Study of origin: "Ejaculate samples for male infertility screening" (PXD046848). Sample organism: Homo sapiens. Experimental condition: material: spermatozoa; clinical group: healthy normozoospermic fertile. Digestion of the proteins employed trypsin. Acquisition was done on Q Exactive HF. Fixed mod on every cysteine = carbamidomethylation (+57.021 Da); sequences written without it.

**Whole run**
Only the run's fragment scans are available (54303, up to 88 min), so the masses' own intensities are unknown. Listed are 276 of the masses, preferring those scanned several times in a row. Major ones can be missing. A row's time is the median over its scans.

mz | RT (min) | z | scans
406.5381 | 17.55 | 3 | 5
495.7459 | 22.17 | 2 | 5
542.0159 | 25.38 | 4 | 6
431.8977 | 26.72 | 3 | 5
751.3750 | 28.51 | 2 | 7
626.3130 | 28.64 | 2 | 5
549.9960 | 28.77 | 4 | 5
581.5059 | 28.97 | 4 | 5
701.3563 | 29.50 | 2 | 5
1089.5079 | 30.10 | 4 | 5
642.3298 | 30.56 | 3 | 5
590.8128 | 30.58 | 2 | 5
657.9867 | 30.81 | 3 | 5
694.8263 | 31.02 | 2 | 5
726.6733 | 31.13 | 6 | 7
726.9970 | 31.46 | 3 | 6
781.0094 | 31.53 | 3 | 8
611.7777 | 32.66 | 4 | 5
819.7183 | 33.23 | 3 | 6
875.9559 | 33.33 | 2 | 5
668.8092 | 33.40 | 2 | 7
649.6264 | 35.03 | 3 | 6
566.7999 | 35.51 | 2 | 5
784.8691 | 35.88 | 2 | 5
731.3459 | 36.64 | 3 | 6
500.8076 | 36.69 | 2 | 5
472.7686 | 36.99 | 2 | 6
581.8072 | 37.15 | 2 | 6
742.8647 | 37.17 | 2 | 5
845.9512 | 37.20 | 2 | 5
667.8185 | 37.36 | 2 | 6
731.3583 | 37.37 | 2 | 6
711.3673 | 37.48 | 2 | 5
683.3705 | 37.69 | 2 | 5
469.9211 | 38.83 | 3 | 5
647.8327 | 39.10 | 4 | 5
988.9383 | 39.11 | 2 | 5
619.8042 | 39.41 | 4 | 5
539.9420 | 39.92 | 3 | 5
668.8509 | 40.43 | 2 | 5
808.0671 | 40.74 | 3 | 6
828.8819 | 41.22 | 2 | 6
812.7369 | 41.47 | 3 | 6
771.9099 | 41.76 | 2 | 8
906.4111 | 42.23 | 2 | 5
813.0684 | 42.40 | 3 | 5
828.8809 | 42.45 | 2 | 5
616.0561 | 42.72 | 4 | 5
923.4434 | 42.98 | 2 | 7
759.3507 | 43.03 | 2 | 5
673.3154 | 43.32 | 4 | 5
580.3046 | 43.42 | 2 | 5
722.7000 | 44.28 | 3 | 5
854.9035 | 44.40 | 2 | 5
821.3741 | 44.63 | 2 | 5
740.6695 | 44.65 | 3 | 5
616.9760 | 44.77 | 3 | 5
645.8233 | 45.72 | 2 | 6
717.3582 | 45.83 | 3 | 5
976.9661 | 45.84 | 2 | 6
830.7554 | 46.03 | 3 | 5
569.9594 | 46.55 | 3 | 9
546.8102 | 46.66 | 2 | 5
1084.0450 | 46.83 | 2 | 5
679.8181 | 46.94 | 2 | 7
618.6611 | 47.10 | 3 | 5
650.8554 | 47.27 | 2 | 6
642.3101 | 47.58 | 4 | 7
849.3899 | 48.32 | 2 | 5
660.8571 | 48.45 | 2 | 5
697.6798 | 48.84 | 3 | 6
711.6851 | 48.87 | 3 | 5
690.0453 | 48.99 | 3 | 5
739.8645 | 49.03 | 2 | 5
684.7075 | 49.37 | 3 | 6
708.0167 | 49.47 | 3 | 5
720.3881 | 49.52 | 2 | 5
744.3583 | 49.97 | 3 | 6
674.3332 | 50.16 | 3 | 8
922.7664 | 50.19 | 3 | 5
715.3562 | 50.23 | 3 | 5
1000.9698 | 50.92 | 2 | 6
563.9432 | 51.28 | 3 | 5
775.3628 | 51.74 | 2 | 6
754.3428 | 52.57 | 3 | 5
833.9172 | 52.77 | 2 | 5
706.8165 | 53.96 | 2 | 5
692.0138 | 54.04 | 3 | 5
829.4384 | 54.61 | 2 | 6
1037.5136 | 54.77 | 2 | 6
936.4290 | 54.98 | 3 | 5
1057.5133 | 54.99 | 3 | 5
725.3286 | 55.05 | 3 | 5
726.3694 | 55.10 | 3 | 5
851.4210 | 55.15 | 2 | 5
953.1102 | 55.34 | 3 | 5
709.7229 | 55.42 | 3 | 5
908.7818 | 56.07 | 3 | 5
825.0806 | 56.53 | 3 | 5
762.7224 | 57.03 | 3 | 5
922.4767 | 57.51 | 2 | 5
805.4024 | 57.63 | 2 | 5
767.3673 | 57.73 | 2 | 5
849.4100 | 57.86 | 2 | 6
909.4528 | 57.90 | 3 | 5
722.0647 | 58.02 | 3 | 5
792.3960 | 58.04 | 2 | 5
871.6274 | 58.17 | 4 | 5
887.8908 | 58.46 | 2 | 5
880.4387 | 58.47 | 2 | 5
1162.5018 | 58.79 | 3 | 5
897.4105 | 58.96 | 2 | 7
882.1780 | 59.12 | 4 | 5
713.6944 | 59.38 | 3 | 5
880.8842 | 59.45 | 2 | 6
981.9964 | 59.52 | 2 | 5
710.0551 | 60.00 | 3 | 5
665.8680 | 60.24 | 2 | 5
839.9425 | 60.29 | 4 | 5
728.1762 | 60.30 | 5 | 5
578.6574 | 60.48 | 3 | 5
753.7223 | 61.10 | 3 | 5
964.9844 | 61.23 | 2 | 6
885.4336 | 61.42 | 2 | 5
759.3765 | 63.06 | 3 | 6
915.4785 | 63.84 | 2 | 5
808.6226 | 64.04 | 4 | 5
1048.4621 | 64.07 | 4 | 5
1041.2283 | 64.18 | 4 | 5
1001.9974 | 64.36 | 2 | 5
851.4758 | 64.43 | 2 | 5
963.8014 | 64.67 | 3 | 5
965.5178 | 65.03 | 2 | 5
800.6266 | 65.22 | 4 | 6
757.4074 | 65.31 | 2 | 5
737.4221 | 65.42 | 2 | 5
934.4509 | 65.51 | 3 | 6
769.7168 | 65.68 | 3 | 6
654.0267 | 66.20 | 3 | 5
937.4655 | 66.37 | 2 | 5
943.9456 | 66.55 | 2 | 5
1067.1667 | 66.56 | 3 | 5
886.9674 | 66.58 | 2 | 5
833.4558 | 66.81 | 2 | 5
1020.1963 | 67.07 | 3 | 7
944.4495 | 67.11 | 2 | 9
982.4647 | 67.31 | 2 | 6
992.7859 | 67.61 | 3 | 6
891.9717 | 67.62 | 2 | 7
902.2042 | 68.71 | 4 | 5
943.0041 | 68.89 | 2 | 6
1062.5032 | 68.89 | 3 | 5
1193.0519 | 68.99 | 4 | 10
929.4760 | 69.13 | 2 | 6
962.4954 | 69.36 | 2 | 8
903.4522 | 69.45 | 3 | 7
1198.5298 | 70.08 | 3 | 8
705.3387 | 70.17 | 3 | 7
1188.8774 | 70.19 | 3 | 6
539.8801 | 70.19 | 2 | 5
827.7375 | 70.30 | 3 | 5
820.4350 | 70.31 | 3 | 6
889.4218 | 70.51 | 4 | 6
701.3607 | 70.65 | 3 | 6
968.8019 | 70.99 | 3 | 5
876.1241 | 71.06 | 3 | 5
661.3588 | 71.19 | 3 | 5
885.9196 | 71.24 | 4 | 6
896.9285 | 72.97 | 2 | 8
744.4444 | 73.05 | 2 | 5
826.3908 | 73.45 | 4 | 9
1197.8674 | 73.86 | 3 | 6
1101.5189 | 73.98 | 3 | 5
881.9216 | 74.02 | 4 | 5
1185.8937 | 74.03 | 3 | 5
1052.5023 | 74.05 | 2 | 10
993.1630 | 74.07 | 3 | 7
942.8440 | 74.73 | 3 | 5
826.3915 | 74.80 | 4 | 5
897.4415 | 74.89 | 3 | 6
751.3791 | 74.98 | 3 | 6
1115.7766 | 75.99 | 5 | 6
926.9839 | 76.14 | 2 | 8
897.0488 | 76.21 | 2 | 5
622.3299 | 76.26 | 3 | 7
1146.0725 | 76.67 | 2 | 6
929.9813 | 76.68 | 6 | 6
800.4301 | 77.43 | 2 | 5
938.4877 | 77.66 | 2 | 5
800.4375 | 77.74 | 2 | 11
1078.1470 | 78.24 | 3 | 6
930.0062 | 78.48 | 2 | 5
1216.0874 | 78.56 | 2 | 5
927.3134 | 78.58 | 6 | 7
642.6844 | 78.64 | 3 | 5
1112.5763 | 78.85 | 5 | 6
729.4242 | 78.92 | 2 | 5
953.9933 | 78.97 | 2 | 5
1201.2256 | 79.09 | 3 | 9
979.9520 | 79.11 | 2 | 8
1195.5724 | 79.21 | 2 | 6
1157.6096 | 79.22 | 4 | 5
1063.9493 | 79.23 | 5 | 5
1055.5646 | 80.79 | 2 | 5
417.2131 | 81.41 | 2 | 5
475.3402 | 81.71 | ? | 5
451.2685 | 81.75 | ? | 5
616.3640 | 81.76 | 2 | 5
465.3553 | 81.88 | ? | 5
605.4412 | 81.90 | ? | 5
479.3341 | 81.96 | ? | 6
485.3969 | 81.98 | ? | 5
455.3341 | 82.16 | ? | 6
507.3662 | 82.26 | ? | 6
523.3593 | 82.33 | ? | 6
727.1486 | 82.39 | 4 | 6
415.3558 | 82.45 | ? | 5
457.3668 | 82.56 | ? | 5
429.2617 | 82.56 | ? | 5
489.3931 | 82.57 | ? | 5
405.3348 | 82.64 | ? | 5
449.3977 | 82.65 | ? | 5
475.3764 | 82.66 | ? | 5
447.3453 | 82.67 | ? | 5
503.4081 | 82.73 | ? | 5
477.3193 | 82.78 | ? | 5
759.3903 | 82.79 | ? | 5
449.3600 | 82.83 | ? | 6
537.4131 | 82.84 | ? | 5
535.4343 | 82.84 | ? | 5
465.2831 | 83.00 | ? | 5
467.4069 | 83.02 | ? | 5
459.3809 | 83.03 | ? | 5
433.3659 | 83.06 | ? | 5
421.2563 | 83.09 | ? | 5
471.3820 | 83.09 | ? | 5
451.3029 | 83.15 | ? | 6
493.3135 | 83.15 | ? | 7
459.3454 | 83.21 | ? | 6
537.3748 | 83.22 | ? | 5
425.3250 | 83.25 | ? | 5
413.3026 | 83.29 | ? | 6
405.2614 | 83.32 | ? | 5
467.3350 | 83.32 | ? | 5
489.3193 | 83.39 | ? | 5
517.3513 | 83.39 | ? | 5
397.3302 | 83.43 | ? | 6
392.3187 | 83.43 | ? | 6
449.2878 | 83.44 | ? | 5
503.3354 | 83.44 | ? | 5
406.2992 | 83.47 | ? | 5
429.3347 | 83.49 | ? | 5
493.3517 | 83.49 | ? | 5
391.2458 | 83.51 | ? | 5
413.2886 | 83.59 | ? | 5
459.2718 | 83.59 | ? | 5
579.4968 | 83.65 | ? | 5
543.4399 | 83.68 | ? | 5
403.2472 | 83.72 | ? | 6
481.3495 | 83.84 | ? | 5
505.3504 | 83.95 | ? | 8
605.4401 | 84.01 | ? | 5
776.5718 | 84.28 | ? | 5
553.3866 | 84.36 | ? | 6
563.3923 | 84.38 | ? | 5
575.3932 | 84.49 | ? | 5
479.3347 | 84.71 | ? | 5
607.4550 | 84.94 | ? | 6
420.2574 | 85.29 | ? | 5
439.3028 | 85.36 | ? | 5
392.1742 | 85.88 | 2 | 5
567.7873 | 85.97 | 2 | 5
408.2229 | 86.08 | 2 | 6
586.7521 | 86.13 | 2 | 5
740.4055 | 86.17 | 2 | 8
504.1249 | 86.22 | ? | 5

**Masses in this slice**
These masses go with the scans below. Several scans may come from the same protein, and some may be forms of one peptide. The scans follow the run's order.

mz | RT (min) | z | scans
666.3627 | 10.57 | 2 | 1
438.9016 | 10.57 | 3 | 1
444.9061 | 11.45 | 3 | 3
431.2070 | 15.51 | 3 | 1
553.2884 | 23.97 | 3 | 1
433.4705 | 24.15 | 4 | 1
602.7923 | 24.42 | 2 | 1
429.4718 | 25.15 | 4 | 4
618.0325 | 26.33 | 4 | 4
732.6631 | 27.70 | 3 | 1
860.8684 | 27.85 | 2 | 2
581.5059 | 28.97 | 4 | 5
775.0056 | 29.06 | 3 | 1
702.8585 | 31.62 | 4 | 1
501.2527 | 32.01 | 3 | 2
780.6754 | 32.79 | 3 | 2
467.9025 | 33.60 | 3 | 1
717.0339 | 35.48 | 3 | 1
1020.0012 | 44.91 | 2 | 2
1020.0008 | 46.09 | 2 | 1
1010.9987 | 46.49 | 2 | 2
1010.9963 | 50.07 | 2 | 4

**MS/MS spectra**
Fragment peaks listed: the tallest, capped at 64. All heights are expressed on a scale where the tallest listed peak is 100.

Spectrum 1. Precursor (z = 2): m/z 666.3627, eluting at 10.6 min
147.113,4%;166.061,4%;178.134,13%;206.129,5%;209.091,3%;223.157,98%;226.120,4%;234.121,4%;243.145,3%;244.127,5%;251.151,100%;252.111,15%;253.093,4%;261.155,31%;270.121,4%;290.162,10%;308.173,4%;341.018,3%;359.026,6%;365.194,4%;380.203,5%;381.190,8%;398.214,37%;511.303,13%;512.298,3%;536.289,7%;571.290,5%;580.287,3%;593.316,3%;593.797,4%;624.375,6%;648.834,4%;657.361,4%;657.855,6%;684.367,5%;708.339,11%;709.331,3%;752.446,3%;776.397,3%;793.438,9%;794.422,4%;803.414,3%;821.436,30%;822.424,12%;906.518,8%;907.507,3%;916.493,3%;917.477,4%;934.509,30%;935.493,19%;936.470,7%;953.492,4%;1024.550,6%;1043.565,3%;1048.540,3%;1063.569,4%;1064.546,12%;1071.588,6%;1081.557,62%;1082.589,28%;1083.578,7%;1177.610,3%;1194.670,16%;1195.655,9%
Assigned peaks: [(147.113, "y1"), (223.157, "a2"), (243.145, "y2-H2O"), (244.127, "y2-NH3"), (251.151, "b2"), (252.111, "int. HN"), (261.155, "y2"), (290.162, "b3-H2O"), (308.173, "b3"), (365.194, "b4"), (380.203, "y3-H2O"), (381.190, "y3-NH3"), (398.214, "y3"), (511.303, "y4"), (536.289, "b10^2+"), (580.287, "b6"), (593.316, "b11^2+"), (624.375, "y5"), (657.361, "precursor-H2O^2+"), (657.855, "precursor-NH3^2+"), (708.339, "b7"), (752.446, "y6"), (793.438, "a8"), (803.414, "b8-H2O"), (821.436, "b8"), (906.518, "a9"), (916.493, "b9-H2O"), (917.477, "b9-NH3"), (934.509, "b9"), (1024.550, "y9"), (1063.569, "y10-H2O"), (1064.546, "y10-NH3"), (1071.588, "b10"), (1081.557, "y10"), (1177.610, "y11-NH3"), (1194.670, "y11")]
Top hit: HLGGSQQLLHNK 0.99
Source protein: Semenogelin-1 (SEMG1, P04279)

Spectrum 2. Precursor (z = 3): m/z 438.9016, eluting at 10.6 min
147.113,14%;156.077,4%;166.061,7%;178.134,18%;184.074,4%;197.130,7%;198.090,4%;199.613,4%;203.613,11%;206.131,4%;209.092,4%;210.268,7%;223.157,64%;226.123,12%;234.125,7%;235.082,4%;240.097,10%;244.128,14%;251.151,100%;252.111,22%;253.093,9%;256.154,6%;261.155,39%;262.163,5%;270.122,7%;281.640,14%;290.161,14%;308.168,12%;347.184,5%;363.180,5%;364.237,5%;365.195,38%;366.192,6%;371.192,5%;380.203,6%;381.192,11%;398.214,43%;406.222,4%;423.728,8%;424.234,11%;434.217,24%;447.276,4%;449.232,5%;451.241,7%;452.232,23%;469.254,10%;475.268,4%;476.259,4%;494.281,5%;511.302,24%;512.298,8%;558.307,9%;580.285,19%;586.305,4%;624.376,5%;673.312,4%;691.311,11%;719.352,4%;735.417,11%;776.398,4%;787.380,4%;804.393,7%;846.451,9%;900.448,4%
Relative to scan 1, this peptide measures about 17.03 Da lighter. The peaks in common include that scan's b3, b4, b6, y1, y2, y3, y4 and y5. Moved by the same mass: that scan's b7 to 691.311, b8 to 804.393, y6 to 735.417.
Assigned peaks: [(147.113, "y1"), (199.613, "y3^2+"), (223.157, "a2"), (240.097, "int. QQ[Ammonia-loss]"), (244.128, "y2-NH3"), (251.151, "b2"), (252.111, "int. HN"), (256.154, "y4^2+"), (261.155, "y2"), (281.640, "b6-H2O^2+"), (290.161, "b3-H2O"), (308.168, "b3"), (347.184, "b4-H2O"), (364.237, "int. LLH"), (365.195, "b4"), (380.203, "y3-H2O"), (381.192, "y3-NH3"), (398.214, "y3"), (423.728, "y7-NH3^2+"), (424.234, "a5"), (434.217, "b5-H2O"), (452.232, "b5"), (475.268, "int. Q[Ammonia-loss]LLH"), (494.281, "y4-NH3"), (511.302, "y4"), (580.285, "b6"), (624.376, "y5"), (673.312, "b7-H2O"), (691.311, "b7"), (735.417, "y6"), (787.380, "b8-NH3"), (804.393, "b8"), (846.451, "y7-NH3"), (900.448, "b9-NH3")]
Top hit: HLGGSQQ[Ammonia-loss]LLHNK 0.85; alternatively other 0.15
Source protein: Semenogelin-1 (SEMG1, P04279)

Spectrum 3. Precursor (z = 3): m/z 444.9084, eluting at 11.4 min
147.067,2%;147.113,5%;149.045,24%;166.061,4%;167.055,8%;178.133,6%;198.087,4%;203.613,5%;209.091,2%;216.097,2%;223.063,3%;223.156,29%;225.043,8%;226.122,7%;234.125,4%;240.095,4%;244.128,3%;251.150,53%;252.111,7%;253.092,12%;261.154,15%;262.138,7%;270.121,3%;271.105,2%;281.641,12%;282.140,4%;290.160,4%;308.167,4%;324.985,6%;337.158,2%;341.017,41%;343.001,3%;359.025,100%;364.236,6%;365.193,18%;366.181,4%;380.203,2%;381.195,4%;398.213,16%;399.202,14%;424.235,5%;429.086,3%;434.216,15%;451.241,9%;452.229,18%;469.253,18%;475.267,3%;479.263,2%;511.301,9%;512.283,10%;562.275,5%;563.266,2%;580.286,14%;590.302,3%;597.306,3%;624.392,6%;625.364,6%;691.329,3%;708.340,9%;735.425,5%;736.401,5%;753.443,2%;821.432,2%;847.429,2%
Relative to scan 1, this peptide measures about 0.99 Da heavier. The peaks in common include that scan's b2, b3, b4, b6, b7, b8 and y1. Shifted by that mass: that scan's y3 to 399.202, y4 to 512.283, y5 to 625.364.
Assigned peaks: [(147.113, "y1"), (223.156, "a2"), (244.128, "y2-H2O"), (251.150, "b2"), (262.138, "y2"), (281.641, "b6-H2O^2+"), (290.160, "b3-H2O"), (308.167, "b3"), (364.236, "int. LLH"), (365.193, "b4"), (399.202, "y3"), (434.216, "b5-H2O"), (452.229, "b5"), (479.263, "int. LLHN[Deamidated]"), (512.283, "y4"), (562.275, "b6-H2O"), (563.266, "b6-NH3"), (580.286, "b6"), (625.364, "y5"), (691.329, "b7-NH3"), (708.340, "b7"), (736.401, "y6-NH3"), (821.432, "b8")]
Top hit: HLGGSQQLLHN[Deamidated]K 0.55; alternatively HLGGSQQLLHNK picked at isotope +1 0.25; alternatively other 0.20
Source protein: Semenogelin-1 (SEMG1, P04279), if the peptide is right

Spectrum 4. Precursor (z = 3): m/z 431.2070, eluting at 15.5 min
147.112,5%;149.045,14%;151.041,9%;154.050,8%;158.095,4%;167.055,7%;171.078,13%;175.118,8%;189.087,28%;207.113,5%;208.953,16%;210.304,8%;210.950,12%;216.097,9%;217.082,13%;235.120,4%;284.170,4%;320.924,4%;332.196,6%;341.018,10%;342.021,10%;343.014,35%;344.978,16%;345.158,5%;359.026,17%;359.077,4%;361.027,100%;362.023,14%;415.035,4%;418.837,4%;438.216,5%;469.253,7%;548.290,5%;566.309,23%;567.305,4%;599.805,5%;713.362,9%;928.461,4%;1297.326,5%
Assigned peaks: [(147.112, "y1"), (189.087, "a2"), (217.082, "b2"), (332.196, "y3"), (469.253, "y4"), (566.309, "y5"), (713.362, "y6"), (928.461, "y8")]
Top hit: SEFSQFPHGQK 0.99
Source protein: Semenogelin-1 (SEMG1, P04279)

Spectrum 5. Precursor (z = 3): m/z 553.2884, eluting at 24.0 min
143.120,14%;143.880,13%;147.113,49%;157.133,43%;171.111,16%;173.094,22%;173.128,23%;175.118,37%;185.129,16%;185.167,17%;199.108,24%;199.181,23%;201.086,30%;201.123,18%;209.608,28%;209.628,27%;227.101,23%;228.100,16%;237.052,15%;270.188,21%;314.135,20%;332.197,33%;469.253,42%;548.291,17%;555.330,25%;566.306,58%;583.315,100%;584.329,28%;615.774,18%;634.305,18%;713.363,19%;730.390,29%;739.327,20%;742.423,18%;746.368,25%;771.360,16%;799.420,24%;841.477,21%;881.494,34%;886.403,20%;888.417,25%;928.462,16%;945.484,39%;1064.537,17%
Against scan 4, this peptide measures about 366.24 Da heavier. Recurring here: scan 4's y1, y3, y4, y5, y6 and y8. Moved by the same mass: that scan's b2 to 583.315 (b5 here).
Assigned peaks: [(147.113, "y1"), (175.118, "b3-H2O^2+"), (270.188, "b2"), (314.135, "int. PSE"), (332.197, "y3"), (469.253, "y4"), (566.306, "y5"), (583.315, "b5"), (713.363, "y6"), (730.390, "b6"), (799.420, "b7-H2O"), (928.462, "y8"), (945.484, "b8")]
Top hit: RLPSEFSQFPHGQK 0.99
Source protein: Semenogelin-1 (SEMG1, P04279)

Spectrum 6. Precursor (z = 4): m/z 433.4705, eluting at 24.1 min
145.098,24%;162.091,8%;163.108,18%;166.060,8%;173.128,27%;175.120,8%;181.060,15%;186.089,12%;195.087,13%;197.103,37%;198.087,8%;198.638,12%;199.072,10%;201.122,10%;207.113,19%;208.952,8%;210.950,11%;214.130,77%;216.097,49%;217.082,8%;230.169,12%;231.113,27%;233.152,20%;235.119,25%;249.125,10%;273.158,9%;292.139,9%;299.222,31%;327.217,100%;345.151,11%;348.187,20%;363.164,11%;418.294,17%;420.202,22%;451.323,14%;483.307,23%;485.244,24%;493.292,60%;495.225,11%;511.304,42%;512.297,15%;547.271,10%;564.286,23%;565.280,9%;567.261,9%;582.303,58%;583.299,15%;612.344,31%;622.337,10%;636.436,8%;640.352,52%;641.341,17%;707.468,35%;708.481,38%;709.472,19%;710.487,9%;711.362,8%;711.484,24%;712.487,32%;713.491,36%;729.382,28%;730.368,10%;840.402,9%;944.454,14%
Assigned peaks: none
Top hit: none found

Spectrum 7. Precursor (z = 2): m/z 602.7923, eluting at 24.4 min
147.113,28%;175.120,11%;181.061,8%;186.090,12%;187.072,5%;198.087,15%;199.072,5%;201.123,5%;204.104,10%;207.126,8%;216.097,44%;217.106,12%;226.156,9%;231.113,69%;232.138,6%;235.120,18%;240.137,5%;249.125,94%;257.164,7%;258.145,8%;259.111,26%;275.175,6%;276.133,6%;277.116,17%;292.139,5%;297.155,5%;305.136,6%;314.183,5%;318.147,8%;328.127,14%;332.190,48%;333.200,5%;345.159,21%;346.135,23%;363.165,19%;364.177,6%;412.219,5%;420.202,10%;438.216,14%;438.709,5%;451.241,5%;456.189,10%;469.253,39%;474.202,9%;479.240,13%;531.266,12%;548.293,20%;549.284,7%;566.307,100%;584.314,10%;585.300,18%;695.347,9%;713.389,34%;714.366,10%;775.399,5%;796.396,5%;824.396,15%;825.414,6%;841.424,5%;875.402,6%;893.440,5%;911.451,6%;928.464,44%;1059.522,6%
Against scan 4, the neutral mass is about 87.03 Da lighter. Shared peaks include that scan's y1, y3, y4, y5 and y8.
Assigned peaks: [(147.113, "y1"), (198.087, "int. SQ-H2O"), (207.126, "int. PH-CO"), (216.097, "int. SQ"), (235.120, "int. PH"), (249.125, "a2"), (258.145, "y2-NH3"), (259.111, "b2-H2O"), (275.175, "y2"), (276.133, "int. QF"), (277.116, "b2"), (292.139, "int. PHG"), (314.183, "y3-H2O"), (332.190, "y3"), (346.135, "b3-H2O"), (363.165, "int. FSQ"), (420.202, "int. PHGQ"), (451.241, "y4-H2O"), (469.253, "y4"), (474.202, "b4-H2O"), (549.284, "y5-NH3"), (566.307, "y5"), (824.396, "y7-NH3"), (841.424, "y7"), (911.451, "y8-NH3"), (928.464, "y8")]
Top hit: EFSQFPHGQK 0.99
Source protein: Semenogelin-1 (SEMG1, P04279)

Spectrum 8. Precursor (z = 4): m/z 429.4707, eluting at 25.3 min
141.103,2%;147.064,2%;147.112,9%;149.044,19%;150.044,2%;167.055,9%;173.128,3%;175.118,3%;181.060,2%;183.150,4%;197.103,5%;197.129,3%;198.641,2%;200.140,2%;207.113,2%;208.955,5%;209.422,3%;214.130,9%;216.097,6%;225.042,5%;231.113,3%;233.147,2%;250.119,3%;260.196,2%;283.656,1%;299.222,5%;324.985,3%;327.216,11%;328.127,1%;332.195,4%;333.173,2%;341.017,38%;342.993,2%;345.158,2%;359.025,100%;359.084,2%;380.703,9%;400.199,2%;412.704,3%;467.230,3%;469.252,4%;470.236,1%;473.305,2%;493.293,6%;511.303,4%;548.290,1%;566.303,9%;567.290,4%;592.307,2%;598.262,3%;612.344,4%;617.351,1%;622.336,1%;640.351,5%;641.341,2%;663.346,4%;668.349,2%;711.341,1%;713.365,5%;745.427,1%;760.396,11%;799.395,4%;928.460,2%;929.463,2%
Compared with scan 5, this peptide measures about 57.01 Da heavier. Shared peaks include scan 5's y1, y3, y4, y5, y6 and y8.
Assigned peaks: [(147.112, "y1"), (197.103, "b2-NH3"), (214.130, "b2"), (283.656, "y5^2+"), (299.222, "a3"), (327.216, "b3"), (332.195, "y3"), (412.704, "y7-NH3^2+"), (469.252, "y4"), (493.293, "b5-H2O"), (511.303, "b5"), (566.303, "y5"), (612.344, "a6"), (622.336, "b6-H2O"), (640.351, "b6"), (713.365, "y6"), (928.460, "y8"), (929.463, "y8 iso1")]
Top hit: GRLPSEFSQFPHGQK 0.99
Source protein: Semenogelin-1 (SEMG1, P04279)

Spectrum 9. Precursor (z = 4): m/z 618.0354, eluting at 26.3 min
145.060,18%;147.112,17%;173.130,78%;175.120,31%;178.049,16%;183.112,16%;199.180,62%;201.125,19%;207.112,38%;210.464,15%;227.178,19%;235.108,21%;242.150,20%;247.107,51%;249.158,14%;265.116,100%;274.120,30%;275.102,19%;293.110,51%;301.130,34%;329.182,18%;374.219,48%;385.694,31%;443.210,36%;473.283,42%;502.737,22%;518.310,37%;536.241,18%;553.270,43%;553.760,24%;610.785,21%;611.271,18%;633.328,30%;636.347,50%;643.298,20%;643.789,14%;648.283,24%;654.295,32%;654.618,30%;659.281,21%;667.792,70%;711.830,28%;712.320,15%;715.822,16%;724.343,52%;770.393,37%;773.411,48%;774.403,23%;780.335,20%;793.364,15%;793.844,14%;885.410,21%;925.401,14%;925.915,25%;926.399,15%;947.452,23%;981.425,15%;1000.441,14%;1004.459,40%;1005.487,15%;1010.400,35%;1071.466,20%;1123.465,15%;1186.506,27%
Assigned peaks: [(145.060, "b2"), (147.112, "y1"), (274.120, "b3-H2O"), (329.182, "int. SIQ"), (385.694, "y6^2+"), (443.210, "y7^2+"), (518.310, "y4"), (536.241, "y9^2+"), (633.328, "y5"), (643.298, "y11^2+"), (711.830, "y12^2+"), (770.393, "y6"), (793.364, "y13^2+"), (885.410, "y7"), (925.401, "y15^2+"), (1000.441, "y8"), (1071.466, "y9"), (1186.506, "y10")]
Top hit: GSFSIQYTYHVDAN[Deamidated]DHDQSRK 0.99
Source protein: Semenogelin-1 (SEMG1, P04279)

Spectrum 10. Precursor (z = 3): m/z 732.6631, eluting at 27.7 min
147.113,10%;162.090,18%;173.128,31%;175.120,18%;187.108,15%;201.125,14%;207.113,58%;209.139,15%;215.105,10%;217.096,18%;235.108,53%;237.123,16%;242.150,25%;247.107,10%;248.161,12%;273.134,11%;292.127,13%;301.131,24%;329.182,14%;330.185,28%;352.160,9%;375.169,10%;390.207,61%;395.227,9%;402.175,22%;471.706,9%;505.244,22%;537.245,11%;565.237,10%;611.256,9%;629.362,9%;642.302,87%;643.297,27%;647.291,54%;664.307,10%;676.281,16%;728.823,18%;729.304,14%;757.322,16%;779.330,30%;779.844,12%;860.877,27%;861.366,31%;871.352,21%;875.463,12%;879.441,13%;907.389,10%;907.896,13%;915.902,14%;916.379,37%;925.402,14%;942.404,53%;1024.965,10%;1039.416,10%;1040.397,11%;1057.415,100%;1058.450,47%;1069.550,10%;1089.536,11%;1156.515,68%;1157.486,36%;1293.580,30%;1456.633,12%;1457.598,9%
Assigned peaks: [(175.120, "y1"), (187.108, "int. VD-CO"), (201.125, "int. SI"), (207.113, "a2"), (215.105, "int. VD"), (217.096, "b2-H2O"), (235.108, "b2"), (242.150, "int. IQ"), (301.131, "int. YH"), (329.182, "int. SIQ"), (330.185, "b3-H2O"), (390.207, "y3"), (471.706, "y8^2+"), (505.244, "y4"), (642.302, "y5"), (647.291, "y11^2+"), (728.823, "y12^2+"), (757.322, "y6"), (779.330, "y13^2+"), (860.877, "y14^2+"), (871.352, "y7"), (915.902, "y15-H2O^2+"), (916.379, "y15-NH3^2+"), (942.404, "y8"), (1024.965, "y17^2+"), (1039.416, "y9-H2O"), (1040.397, "y9-NH3"), (1057.415, "y9"), (1156.515, "y10"), (1293.580, "y11"), (1456.633, "y12")]
Top hit: FSIQYTYHVDANDHDQSR 0.99
Source protein: Semenogelin-1 (SEMG1, P04279)

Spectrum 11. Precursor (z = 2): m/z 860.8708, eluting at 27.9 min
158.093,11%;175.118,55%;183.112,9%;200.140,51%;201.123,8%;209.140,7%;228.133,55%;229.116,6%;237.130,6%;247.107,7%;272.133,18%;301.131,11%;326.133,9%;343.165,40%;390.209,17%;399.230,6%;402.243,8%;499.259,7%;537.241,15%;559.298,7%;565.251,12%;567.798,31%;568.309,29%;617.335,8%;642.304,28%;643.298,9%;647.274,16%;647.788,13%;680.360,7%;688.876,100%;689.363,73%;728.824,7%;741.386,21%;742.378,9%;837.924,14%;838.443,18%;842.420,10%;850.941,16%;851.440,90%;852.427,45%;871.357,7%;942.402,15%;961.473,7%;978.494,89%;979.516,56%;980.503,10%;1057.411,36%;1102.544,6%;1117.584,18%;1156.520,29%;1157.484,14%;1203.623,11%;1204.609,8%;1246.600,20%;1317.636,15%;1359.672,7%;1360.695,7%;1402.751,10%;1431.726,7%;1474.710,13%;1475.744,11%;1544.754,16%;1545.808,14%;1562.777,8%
Relative to scan 10, this peptide measures about 475.24 Da lighter. Shared peaks include that scan's y1, y3, y5, y7, y8, y9, y10 and y12^2+.
Assigned peaks: [(158.093, "y1-NH3"), (175.118, "y1"), (247.107, "b2-H2O"), (390.209, "y3"), (565.251, "b4"), (642.304, "y5"), (647.274, "y11^2+"), (728.824, "y12^2+"), (871.357, "y7"), (942.402, "y8"), (1057.411, "y9"), (1156.520, "y10")]
Top hit: YTYHVDANDHDQSR 0.99
Source protein: Semenogelin-1 (SEMG1, P04279)

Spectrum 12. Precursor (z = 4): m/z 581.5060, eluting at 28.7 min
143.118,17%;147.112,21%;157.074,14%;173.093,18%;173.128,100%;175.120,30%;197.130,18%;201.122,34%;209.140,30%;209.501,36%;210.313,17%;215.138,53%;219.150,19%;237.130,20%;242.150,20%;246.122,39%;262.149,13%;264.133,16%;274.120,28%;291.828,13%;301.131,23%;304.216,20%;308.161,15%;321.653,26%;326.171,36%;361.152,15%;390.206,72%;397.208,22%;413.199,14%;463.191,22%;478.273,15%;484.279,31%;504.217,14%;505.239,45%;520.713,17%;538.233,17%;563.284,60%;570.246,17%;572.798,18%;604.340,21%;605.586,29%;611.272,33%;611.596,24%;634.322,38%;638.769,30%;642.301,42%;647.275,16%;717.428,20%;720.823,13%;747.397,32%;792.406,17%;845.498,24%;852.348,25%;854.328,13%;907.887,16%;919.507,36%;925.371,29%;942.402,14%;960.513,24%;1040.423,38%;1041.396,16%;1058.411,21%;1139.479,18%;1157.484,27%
Assigned peaks: none
Top hit: no confident match

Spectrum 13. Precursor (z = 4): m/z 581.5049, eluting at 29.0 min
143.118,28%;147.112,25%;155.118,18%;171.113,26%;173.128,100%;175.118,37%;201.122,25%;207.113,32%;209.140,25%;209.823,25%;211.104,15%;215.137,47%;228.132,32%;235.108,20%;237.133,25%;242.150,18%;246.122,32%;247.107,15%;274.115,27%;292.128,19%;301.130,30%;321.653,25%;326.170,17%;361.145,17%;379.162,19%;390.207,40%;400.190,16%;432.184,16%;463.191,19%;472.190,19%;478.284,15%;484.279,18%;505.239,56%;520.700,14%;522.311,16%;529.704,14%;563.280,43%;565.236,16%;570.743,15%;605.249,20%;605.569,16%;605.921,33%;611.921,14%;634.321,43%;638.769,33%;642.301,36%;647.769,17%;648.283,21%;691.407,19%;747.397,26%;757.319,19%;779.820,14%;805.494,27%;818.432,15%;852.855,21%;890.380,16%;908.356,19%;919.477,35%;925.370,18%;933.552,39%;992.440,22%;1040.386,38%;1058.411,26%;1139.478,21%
Relative to scan 10, the neutral mass is about 127.02 Da heavier. Recurring here: that scan's y1, y3, y4, y5 and y6.
Assigned peaks: [(175.118, "y1"), (274.115, "b3-H2O"), (292.128, "b3"), (321.653, "y5^2+"), (361.145, "b4-H2O"), (379.162, "b4"), (390.207, "y3"), (463.191, "y8^2+"), (505.239, "y4"), (520.700, "y9^2+"), (565.236, "int. YTYH"), (638.769, "y11^2+"), (642.301, "y5"), (757.319, "y6"), (908.356, "y8-NH3"), (925.370, "y8"), (1040.386, "y9"), (1139.478, "y10")]
Top hit: GSFSIQYTYHVDAN[Ammonia-loss]DHDQSR 0.75; alternatively other 0.25
Source protein: Semenogelin-1 (SEMG1, P04279), if the peptide is right

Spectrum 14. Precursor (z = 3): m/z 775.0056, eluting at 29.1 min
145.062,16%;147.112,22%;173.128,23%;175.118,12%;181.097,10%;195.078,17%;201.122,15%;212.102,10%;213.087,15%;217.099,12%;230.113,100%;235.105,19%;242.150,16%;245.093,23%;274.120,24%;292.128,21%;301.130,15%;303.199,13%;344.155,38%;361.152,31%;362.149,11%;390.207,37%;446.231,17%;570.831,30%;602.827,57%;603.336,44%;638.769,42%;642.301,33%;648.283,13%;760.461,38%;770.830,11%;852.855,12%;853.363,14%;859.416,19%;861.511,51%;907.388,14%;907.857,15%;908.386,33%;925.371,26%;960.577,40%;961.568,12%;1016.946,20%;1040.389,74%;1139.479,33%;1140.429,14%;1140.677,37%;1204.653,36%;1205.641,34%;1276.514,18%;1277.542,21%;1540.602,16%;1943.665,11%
Against scan 10, this peptide measures about 127.03 Da heavier. The peaks in common include that scan's y1, y3 and y5.
Assigned peaks: [(145.062, "b2"), (175.118, "y1"), (274.120, "b3-H2O"), (292.128, "b3"), (361.152, "b4-H2O"), (390.207, "y3"), (638.769, "y11^2+"), (642.301, "y5"), (770.830, "y13^2+"), (907.388, "y15-H2O^2+"), (907.857, "y15-NH3^2+"), (925.371, "y8"), (1040.389, "y9"), (1139.479, "y10"), (1276.514, "y11")]
Top hit: GSFSIQYTYHVDAN[Ammonia-loss]DHDQSR 0.70; alternatively other 0.30
Source protein: Semenogelin-1 (SEMG1, P04279), if the peptide is right

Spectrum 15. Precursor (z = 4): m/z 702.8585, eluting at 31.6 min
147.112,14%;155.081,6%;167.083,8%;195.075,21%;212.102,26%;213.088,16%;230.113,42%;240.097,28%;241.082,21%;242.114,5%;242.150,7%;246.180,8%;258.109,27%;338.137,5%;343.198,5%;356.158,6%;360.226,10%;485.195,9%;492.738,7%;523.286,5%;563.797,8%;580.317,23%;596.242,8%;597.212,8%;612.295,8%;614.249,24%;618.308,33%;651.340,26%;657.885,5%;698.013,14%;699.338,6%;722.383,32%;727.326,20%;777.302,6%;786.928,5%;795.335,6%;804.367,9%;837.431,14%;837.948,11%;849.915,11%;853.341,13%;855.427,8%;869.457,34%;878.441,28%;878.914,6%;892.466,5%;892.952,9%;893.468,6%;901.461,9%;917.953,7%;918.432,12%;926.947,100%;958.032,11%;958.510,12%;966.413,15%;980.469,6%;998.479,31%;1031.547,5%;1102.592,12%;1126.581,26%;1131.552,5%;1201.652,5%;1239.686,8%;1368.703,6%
Assigned peaks: [(147.112, "y1"), (614.249, "b7-H2O"), (657.885, "y11^2+"), (777.302, "b8-H2O"), (786.928, "y13^2+"), (795.335, "b8"), (837.431, "y14^2+"), (892.466, "y15-H2O^2+"), (892.952, "y15-NH3^2+"), (901.461, "y15^2+"), (958.032, "y16^2+"), (1031.547, "y8"), (1102.592, "y9"), (1201.652, "y10")]
Top hit: QGGSQSSYVLQTEELVANKQQRETK 0.90
Source protein: Semenogelin-1 (SEMG1, P04279)

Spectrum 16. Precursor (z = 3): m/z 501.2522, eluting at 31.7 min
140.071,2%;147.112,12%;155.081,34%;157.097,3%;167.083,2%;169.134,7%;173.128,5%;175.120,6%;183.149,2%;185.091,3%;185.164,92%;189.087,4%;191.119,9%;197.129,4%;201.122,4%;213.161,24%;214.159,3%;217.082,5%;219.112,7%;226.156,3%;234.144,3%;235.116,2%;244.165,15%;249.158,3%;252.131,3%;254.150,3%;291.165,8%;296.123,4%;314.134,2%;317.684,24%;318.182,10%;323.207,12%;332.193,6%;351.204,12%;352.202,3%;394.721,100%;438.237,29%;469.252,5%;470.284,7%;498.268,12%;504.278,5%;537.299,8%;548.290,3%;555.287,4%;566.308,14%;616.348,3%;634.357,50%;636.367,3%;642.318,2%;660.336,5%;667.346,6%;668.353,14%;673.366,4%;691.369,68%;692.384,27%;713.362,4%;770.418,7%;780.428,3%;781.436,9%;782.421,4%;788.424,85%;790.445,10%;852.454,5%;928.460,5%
Relative to scan 5, the neutral mass is about 156.11 Da lighter. Recurring here: that scan's y1, y3, y4, y5, y6 and y8.
Assigned peaks: [(147.112, "y1"), (183.149, "a2"), (332.193, "y3"), (469.252, "y4"), (566.308, "y5"), (713.362, "y6"), (928.460, "y8")]
Top hit: LPSEFSQFPHGQK 0.90
Source protein: Semenogelin-1 (SEMG1, P04279)
Probable co-eluting peptide: LVPGPVFGSK (2+, m/z 500.79): b2 213.161, y2 234.144, y3 291.165, y4 438.237, y5 537.299, y6 634.357, y8 788.424

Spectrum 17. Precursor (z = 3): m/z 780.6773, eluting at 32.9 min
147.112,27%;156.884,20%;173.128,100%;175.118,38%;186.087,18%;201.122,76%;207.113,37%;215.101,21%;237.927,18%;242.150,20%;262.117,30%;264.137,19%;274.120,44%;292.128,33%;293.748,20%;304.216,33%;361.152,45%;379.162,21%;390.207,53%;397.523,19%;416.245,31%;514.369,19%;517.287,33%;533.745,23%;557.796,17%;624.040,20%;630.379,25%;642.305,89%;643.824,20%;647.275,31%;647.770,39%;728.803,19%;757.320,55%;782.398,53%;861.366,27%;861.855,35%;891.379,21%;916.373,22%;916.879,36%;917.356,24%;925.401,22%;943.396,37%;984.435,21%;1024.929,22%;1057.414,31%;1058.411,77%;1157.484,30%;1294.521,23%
Against scan 10, this peptide measures about 144.04 Da heavier. Shared peaks include scan 10's y1, y3, y5, y6 and y9.
Assigned peaks: [(175.118, "y1"), (264.137, "a3"), (274.120, "b3-H2O"), (292.128, "b3"), (361.152, "b4-H2O"), (379.162, "b4"), (390.207, "y3"), (642.305, "y5"), (647.275, "y11^2+"), (728.803, "y12^2+"), (757.320, "y6"), (916.373, "y15-NH3^2+"), (916.879, "y15-NH3^2+ iso1"), (1057.414, "y9")]
Top hit: GSFSIQYTYHVDANDHDQSR 0.90
Source protein: Semenogelin-1 (SEMG1, P04279)

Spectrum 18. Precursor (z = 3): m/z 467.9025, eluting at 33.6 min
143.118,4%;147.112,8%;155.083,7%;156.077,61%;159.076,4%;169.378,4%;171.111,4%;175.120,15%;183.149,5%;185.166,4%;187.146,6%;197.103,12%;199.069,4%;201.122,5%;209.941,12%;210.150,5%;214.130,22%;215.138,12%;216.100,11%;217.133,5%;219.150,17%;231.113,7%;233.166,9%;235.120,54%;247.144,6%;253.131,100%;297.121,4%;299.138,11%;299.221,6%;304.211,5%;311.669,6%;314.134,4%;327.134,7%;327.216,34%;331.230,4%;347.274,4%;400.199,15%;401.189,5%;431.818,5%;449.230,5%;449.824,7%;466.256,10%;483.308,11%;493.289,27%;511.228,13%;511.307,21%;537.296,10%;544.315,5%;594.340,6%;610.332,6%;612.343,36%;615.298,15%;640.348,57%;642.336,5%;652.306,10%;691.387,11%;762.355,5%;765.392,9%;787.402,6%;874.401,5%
Relative to scan 8, the neutral mass is about 313.17 Da lighter. Shared peaks include scan 8's b2, b3, b5 and b6. Shifted by that mass: scan 8's y5 to 253.131 (y2 here), y6 to 400.199 (y3 here), y8 to 615.298 (y5 here).
Assigned peaks: [(156.077, "y1"), (197.103, "b2-NH3"), (214.130, "b2"), (216.100, "int. SQ"), (235.120, "y2-H2O"), (247.144, "b5-H2O^2+"), (253.131, "y2"), (299.138, "y5-H2O^2+"), (299.221, "a3"), (311.669, "b6-H2O^2+"), (314.134, "int. PSE"), (327.216, "b3"), (400.199, "y3"), (483.308, "a5"), (493.289, "b5-H2O"), (511.228, "y4-NH3"), (511.307, "b5"), (615.298, "y5"), (640.348, "b6"), (762.355, "y6"), (787.402, "b7")]
Top hit: GRLPSEFSQFPH 0.99
Source protein: Semenogelin-1 (SEMG1, P04279)

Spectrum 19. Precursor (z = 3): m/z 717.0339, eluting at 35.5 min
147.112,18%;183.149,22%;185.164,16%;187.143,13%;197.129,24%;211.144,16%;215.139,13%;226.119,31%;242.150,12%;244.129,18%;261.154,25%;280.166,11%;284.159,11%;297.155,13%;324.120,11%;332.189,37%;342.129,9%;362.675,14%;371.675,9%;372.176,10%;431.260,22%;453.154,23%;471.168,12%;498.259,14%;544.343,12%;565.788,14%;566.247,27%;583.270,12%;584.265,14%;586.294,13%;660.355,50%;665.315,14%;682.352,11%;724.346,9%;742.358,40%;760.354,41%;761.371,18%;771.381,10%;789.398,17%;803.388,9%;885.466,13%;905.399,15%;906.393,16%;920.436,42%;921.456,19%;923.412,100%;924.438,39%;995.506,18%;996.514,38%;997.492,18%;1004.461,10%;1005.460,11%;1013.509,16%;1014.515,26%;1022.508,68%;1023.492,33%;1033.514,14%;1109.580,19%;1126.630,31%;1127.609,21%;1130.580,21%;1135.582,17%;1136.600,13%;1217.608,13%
Assigned peaks: [(147.112, "y1"), (244.129, "y2-NH3"), (261.154, "y2"), (297.155, "b3-NH3"), (324.120, "int. Q[Ammonia-loss]TE-H2O"), (332.189, "y3"), (342.129, "int. Q[Ammonia-loss]TE"), (371.675, "b8-H2O^2+"), (372.176, "b8-NH3^2+"), (431.260, "y4"), (471.168, "int. Q[Ammonia-loss]TEE"), (544.343, "y5"), (586.294, "b6"), (665.315, "b13-H2O^2+"), (742.358, "b8-H2O"), (760.354, "b8"), (803.388, "b15^2+"), (885.466, "y8-H2O"), (905.399, "b9-H2O"), (906.393, "b9-NH3"), (923.412, "b9"), (996.514, "y9-H2O"), (997.492, "y9-NH3"), (1004.461, "b10-H2O"), (1005.460, "b10-NH3"), (1014.515, "y9"), (1022.508, "b10"), (1109.580, "y10-H2O"), (1127.609, "y10"), (1135.582, "b11")]
Top hit: KQGGSQSSYVLQ[Ammonia-loss]TEELVANK 0.75; alternatively other 0.25
Source protein: Semenogelin-1 (SEMG1, P04279), if the peptide is right

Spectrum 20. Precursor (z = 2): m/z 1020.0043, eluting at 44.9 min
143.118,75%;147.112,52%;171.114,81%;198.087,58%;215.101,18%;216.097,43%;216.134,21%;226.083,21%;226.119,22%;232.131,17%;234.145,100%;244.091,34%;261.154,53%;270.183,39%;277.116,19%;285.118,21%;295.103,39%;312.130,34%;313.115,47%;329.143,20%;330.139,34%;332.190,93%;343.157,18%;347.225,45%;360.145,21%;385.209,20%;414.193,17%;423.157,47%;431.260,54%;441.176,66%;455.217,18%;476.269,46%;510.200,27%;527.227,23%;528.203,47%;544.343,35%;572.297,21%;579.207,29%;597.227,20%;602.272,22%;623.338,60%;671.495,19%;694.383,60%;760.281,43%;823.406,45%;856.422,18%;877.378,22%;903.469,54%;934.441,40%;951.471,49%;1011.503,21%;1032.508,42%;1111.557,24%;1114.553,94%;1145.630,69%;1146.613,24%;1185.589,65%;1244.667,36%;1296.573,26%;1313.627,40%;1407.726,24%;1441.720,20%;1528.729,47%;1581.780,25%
Assigned peaks: [(147.112, "y1"), (226.083, "b3-NH3"), (261.154, "y2"), (312.130, "b4-H2O"), (313.115, "b4-NH3"), (330.139, "b4"), (332.190, "y3"), (431.260, "y4"), (441.176, "b5-NH3"), (527.227, "b6-H2O"), (528.203, "b6-NH3"), (544.343, "y5"), (903.469, "y8"), (1032.508, "y9"), (1244.667, "y11"), (1407.726, "y12"), (1581.780, "y14")]
Top hit: QGGSQSSYVLQ[Deamidated]TEELVANK 0.99
Source protein: Semenogelin-1 (SEMG1, P04279)

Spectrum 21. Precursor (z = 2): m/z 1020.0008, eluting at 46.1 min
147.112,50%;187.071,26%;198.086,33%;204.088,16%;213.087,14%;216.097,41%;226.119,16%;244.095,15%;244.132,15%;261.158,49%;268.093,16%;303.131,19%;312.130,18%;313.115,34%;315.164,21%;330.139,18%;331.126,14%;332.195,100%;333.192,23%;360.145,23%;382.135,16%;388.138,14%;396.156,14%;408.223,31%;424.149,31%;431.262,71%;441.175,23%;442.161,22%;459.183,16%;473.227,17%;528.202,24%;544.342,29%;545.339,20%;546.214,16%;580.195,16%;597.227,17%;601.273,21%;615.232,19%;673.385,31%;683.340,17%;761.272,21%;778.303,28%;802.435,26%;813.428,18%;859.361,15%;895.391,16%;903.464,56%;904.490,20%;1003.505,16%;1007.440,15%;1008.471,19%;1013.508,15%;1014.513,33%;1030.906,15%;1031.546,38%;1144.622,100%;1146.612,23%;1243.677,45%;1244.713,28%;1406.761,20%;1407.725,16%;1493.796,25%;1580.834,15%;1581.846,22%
Same precursor as scan 20. A modification may sit on another residue here, which would move the fragments between the two sites. Shared peaks include scan 20's y1, y2, y3, y4, y5 and y8.
Assigned peaks: [(147.112, "y1"), (187.071, "b2"), (216.097, "a3"), (244.095, "b3"), (244.132, "y2-NH3"), (261.158, "y2"), (303.131, "a4"), (313.115, "b4-H2O"), (315.164, "y3-NH3"), (331.126, "b4"), (332.195, "y3"), (360.145, "int. TEE"), (431.262, "y4"), (441.175, "b5-H2O"), (442.161, "b5-NH3"), (459.183, "b5"), (473.227, "int. TEEL"), (528.202, "b6-H2O"), (544.342, "y5"), (546.214, "b6"), (615.232, "b7-H2O"), (673.385, "y6"), (778.303, "b8-H2O"), (802.435, "y7"), (895.391, "b9"), (903.464, "y8"), (1008.471, "b10"), (1013.508, "y9-H2O"), (1014.513, "y9-NH3"), (1031.546, "y9"), (1144.622, "y10"), (1243.677, "y11"), (1406.761, "y12"), (1493.796, "y13"), (1580.834, "y14"), (1581.846, "y14 iso1")]
Top hit: Q[Deamidated]GGSQSSYVLQTEELVANK 0.95
Source protein: Semenogelin-1 (SEMG1, P04279)

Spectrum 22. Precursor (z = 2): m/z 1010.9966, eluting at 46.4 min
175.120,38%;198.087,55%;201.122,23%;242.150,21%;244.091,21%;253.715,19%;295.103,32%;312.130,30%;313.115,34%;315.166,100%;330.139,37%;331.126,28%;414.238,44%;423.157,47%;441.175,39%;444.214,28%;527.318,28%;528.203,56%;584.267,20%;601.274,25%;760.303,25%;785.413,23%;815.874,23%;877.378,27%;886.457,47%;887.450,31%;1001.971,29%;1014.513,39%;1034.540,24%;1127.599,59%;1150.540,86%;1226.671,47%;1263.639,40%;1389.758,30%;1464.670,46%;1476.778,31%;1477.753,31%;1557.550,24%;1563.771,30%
Compared with scan 20, this peptide measures about 18.02 Da lighter. The peaks in common include scan 20's b4. Moved by the same mass: that scan's y9 to 1014.513, y11 to 1226.671, y14 to 1563.771.
Assigned peaks: [(242.150, "int. LQ"), (312.130, "b4-H2O"), (313.115, "b4-NH3"), (315.166, "y3"), (330.139, "b4"), (414.238, "y4"), (441.175, "b5-NH3"), (527.318, "y5"), (528.203, "b6-NH3"), (785.413, "y7"), (877.378, "b9-NH3"), (886.457, "y8"), (1001.971, "precursor-H2O^2+"), (1014.513, "y9"), (1127.599, "y10"), (1226.671, "y11"), (1476.778, "y13"), (1563.771, "y14")]
Top hit: QGGSQSSYVLQTEELVAN[Ammonia-loss]K 0.75; alternatively other 0.25
Source protein: Semenogelin-1 (SEMG1, P04279), if the peptide is right

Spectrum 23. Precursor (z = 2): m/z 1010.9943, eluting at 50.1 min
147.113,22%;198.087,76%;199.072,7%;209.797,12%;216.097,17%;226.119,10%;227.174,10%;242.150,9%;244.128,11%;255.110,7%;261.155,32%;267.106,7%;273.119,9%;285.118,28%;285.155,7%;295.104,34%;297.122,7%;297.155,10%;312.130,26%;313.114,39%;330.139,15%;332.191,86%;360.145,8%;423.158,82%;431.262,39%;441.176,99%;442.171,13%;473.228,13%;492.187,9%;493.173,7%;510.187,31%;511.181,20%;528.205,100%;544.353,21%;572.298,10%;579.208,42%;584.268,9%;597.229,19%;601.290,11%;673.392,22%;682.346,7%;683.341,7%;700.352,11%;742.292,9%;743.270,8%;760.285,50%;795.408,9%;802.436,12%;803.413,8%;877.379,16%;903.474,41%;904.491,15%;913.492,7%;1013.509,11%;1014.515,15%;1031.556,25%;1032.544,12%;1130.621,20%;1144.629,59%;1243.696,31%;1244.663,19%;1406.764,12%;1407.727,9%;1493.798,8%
Against scan 21, this peptide measures about 18.01 Da lighter. The peaks in common include scan 21's y6, y7, y8, y9, y10, y11, y12 and y13. Shifted by that mass: scan 21's b4 to 313.114, b5 to 441.176, b6 to 528.205, b9 to 877.379.
Assigned peaks: [(147.113, "y1"), (198.087, "a3"), (242.150, "int. LQ"), (244.128, "y2-NH3"), (255.110, "int. GSQ-H2O"), (261.155, "y2"), (273.119, "int. GSQ"), (295.104, "b4-H2O"), (313.114, "b4"), (332.191, "y3"), (360.145, "int. TEE"), (423.158, "b5-H2O"), (431.262, "y4"), (441.176, "b5"), (473.228, "int. TEEL"), (510.187, "b6-H2O"), (511.181, "b6-NH3"), (528.205, "b6"), (544.353, "y5"), (597.229, "b7-H2O"), (673.392, "y6"), (760.285, "b8-H2O"), (802.436, "y7"), (877.379, "b9"), (903.474, "y8"), (1013.509, "y9-H2O"), (1014.515, "y9-NH3"), (1031.556, "y9"), (1144.629, "y10"), (1243.696, "y11"), (1406.764, "y12"), (1493.798, "y13")]
Top hit: [Gln->pyro-Glu]-QGGSQSSYVLQTEELVANK 0.99
Source protein: Semenogelin-1 (SEMG1, P04279)

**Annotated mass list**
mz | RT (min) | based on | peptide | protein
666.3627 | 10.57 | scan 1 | HLGGSQQLLHNK | SEMG1
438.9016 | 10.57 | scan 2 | HLGGSQQ[Ammonia-loss]LLHNK | SEMG1
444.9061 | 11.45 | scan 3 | HLGGSQQLLHN[Deamidated]K (uncertain) | SEMG1, if the peptide is right
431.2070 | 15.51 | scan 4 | SEFSQFPHGQK | SEMG1
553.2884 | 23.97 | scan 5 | RLPSEFSQFPHGQK | SEMG1
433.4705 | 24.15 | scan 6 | no label | -
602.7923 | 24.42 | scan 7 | EFSQFPHGQK | SEMG1
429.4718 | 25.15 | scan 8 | GRLPSEFSQFPHGQK | SEMG1
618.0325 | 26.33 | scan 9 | GSFSIQYTYHVDAN[Deamidated]DHDQSRK | SEMG1
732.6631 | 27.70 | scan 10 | FSIQYTYHVDANDHDQSR | SEMG1
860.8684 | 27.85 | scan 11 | YTYHVDANDHDQSR | SEMG1
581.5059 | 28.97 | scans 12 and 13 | GSFSIQYTYHVDAN[Ammonia-loss]DHDQSR (uncertain) | SEMG1, if the peptide is right
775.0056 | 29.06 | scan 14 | GSFSIQYTYHVDAN[Ammonia-loss]DHDQSR (uncertain) | SEMG1, if the peptide is right
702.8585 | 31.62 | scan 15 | QGGSQSSYVLQTEELVANKQQRETK | SEMG1
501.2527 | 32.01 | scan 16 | LPSEFSQFPHGQK | SEMG1
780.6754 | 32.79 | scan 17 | GSFSIQYTYHVDANDHDQSR | SEMG1
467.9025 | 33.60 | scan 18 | GRLPSEFSQFPH | SEMG1
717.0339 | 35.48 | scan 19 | KQGGSQSSYVLQ[Ammonia-loss]TEELVANK (uncertain) | SEMG1, if the peptide is right
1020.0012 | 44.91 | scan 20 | QGGSQSSYVLQ[Deamidated]TEELVANK | SEMG1
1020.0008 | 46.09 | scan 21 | Q[Deamidated]GGSQSSYVLQTEELVANK | SEMG1
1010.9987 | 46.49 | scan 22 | QGGSQSSYVLQTEELVAN[Ammonia-loss]K (uncertain) | SEMG1, if the peptide is right
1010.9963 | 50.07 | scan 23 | [Gln->pyro-Glu]-QGGSQSSYVLQTEELVANK | SEMG1

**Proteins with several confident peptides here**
- Scans 1, 2, 4, 5, 7, 8, 9, 10, 11, 15, 16, 17, 18, 20, 21 and 23: 13 peptides of Semenogelin-1 (SEMG1, P04279). These scans cover residues 30-44, 61-81, 99-110 and 187-211 of its 462 residues. Scans 3, 13, 14, 19 and 22 may belong here too.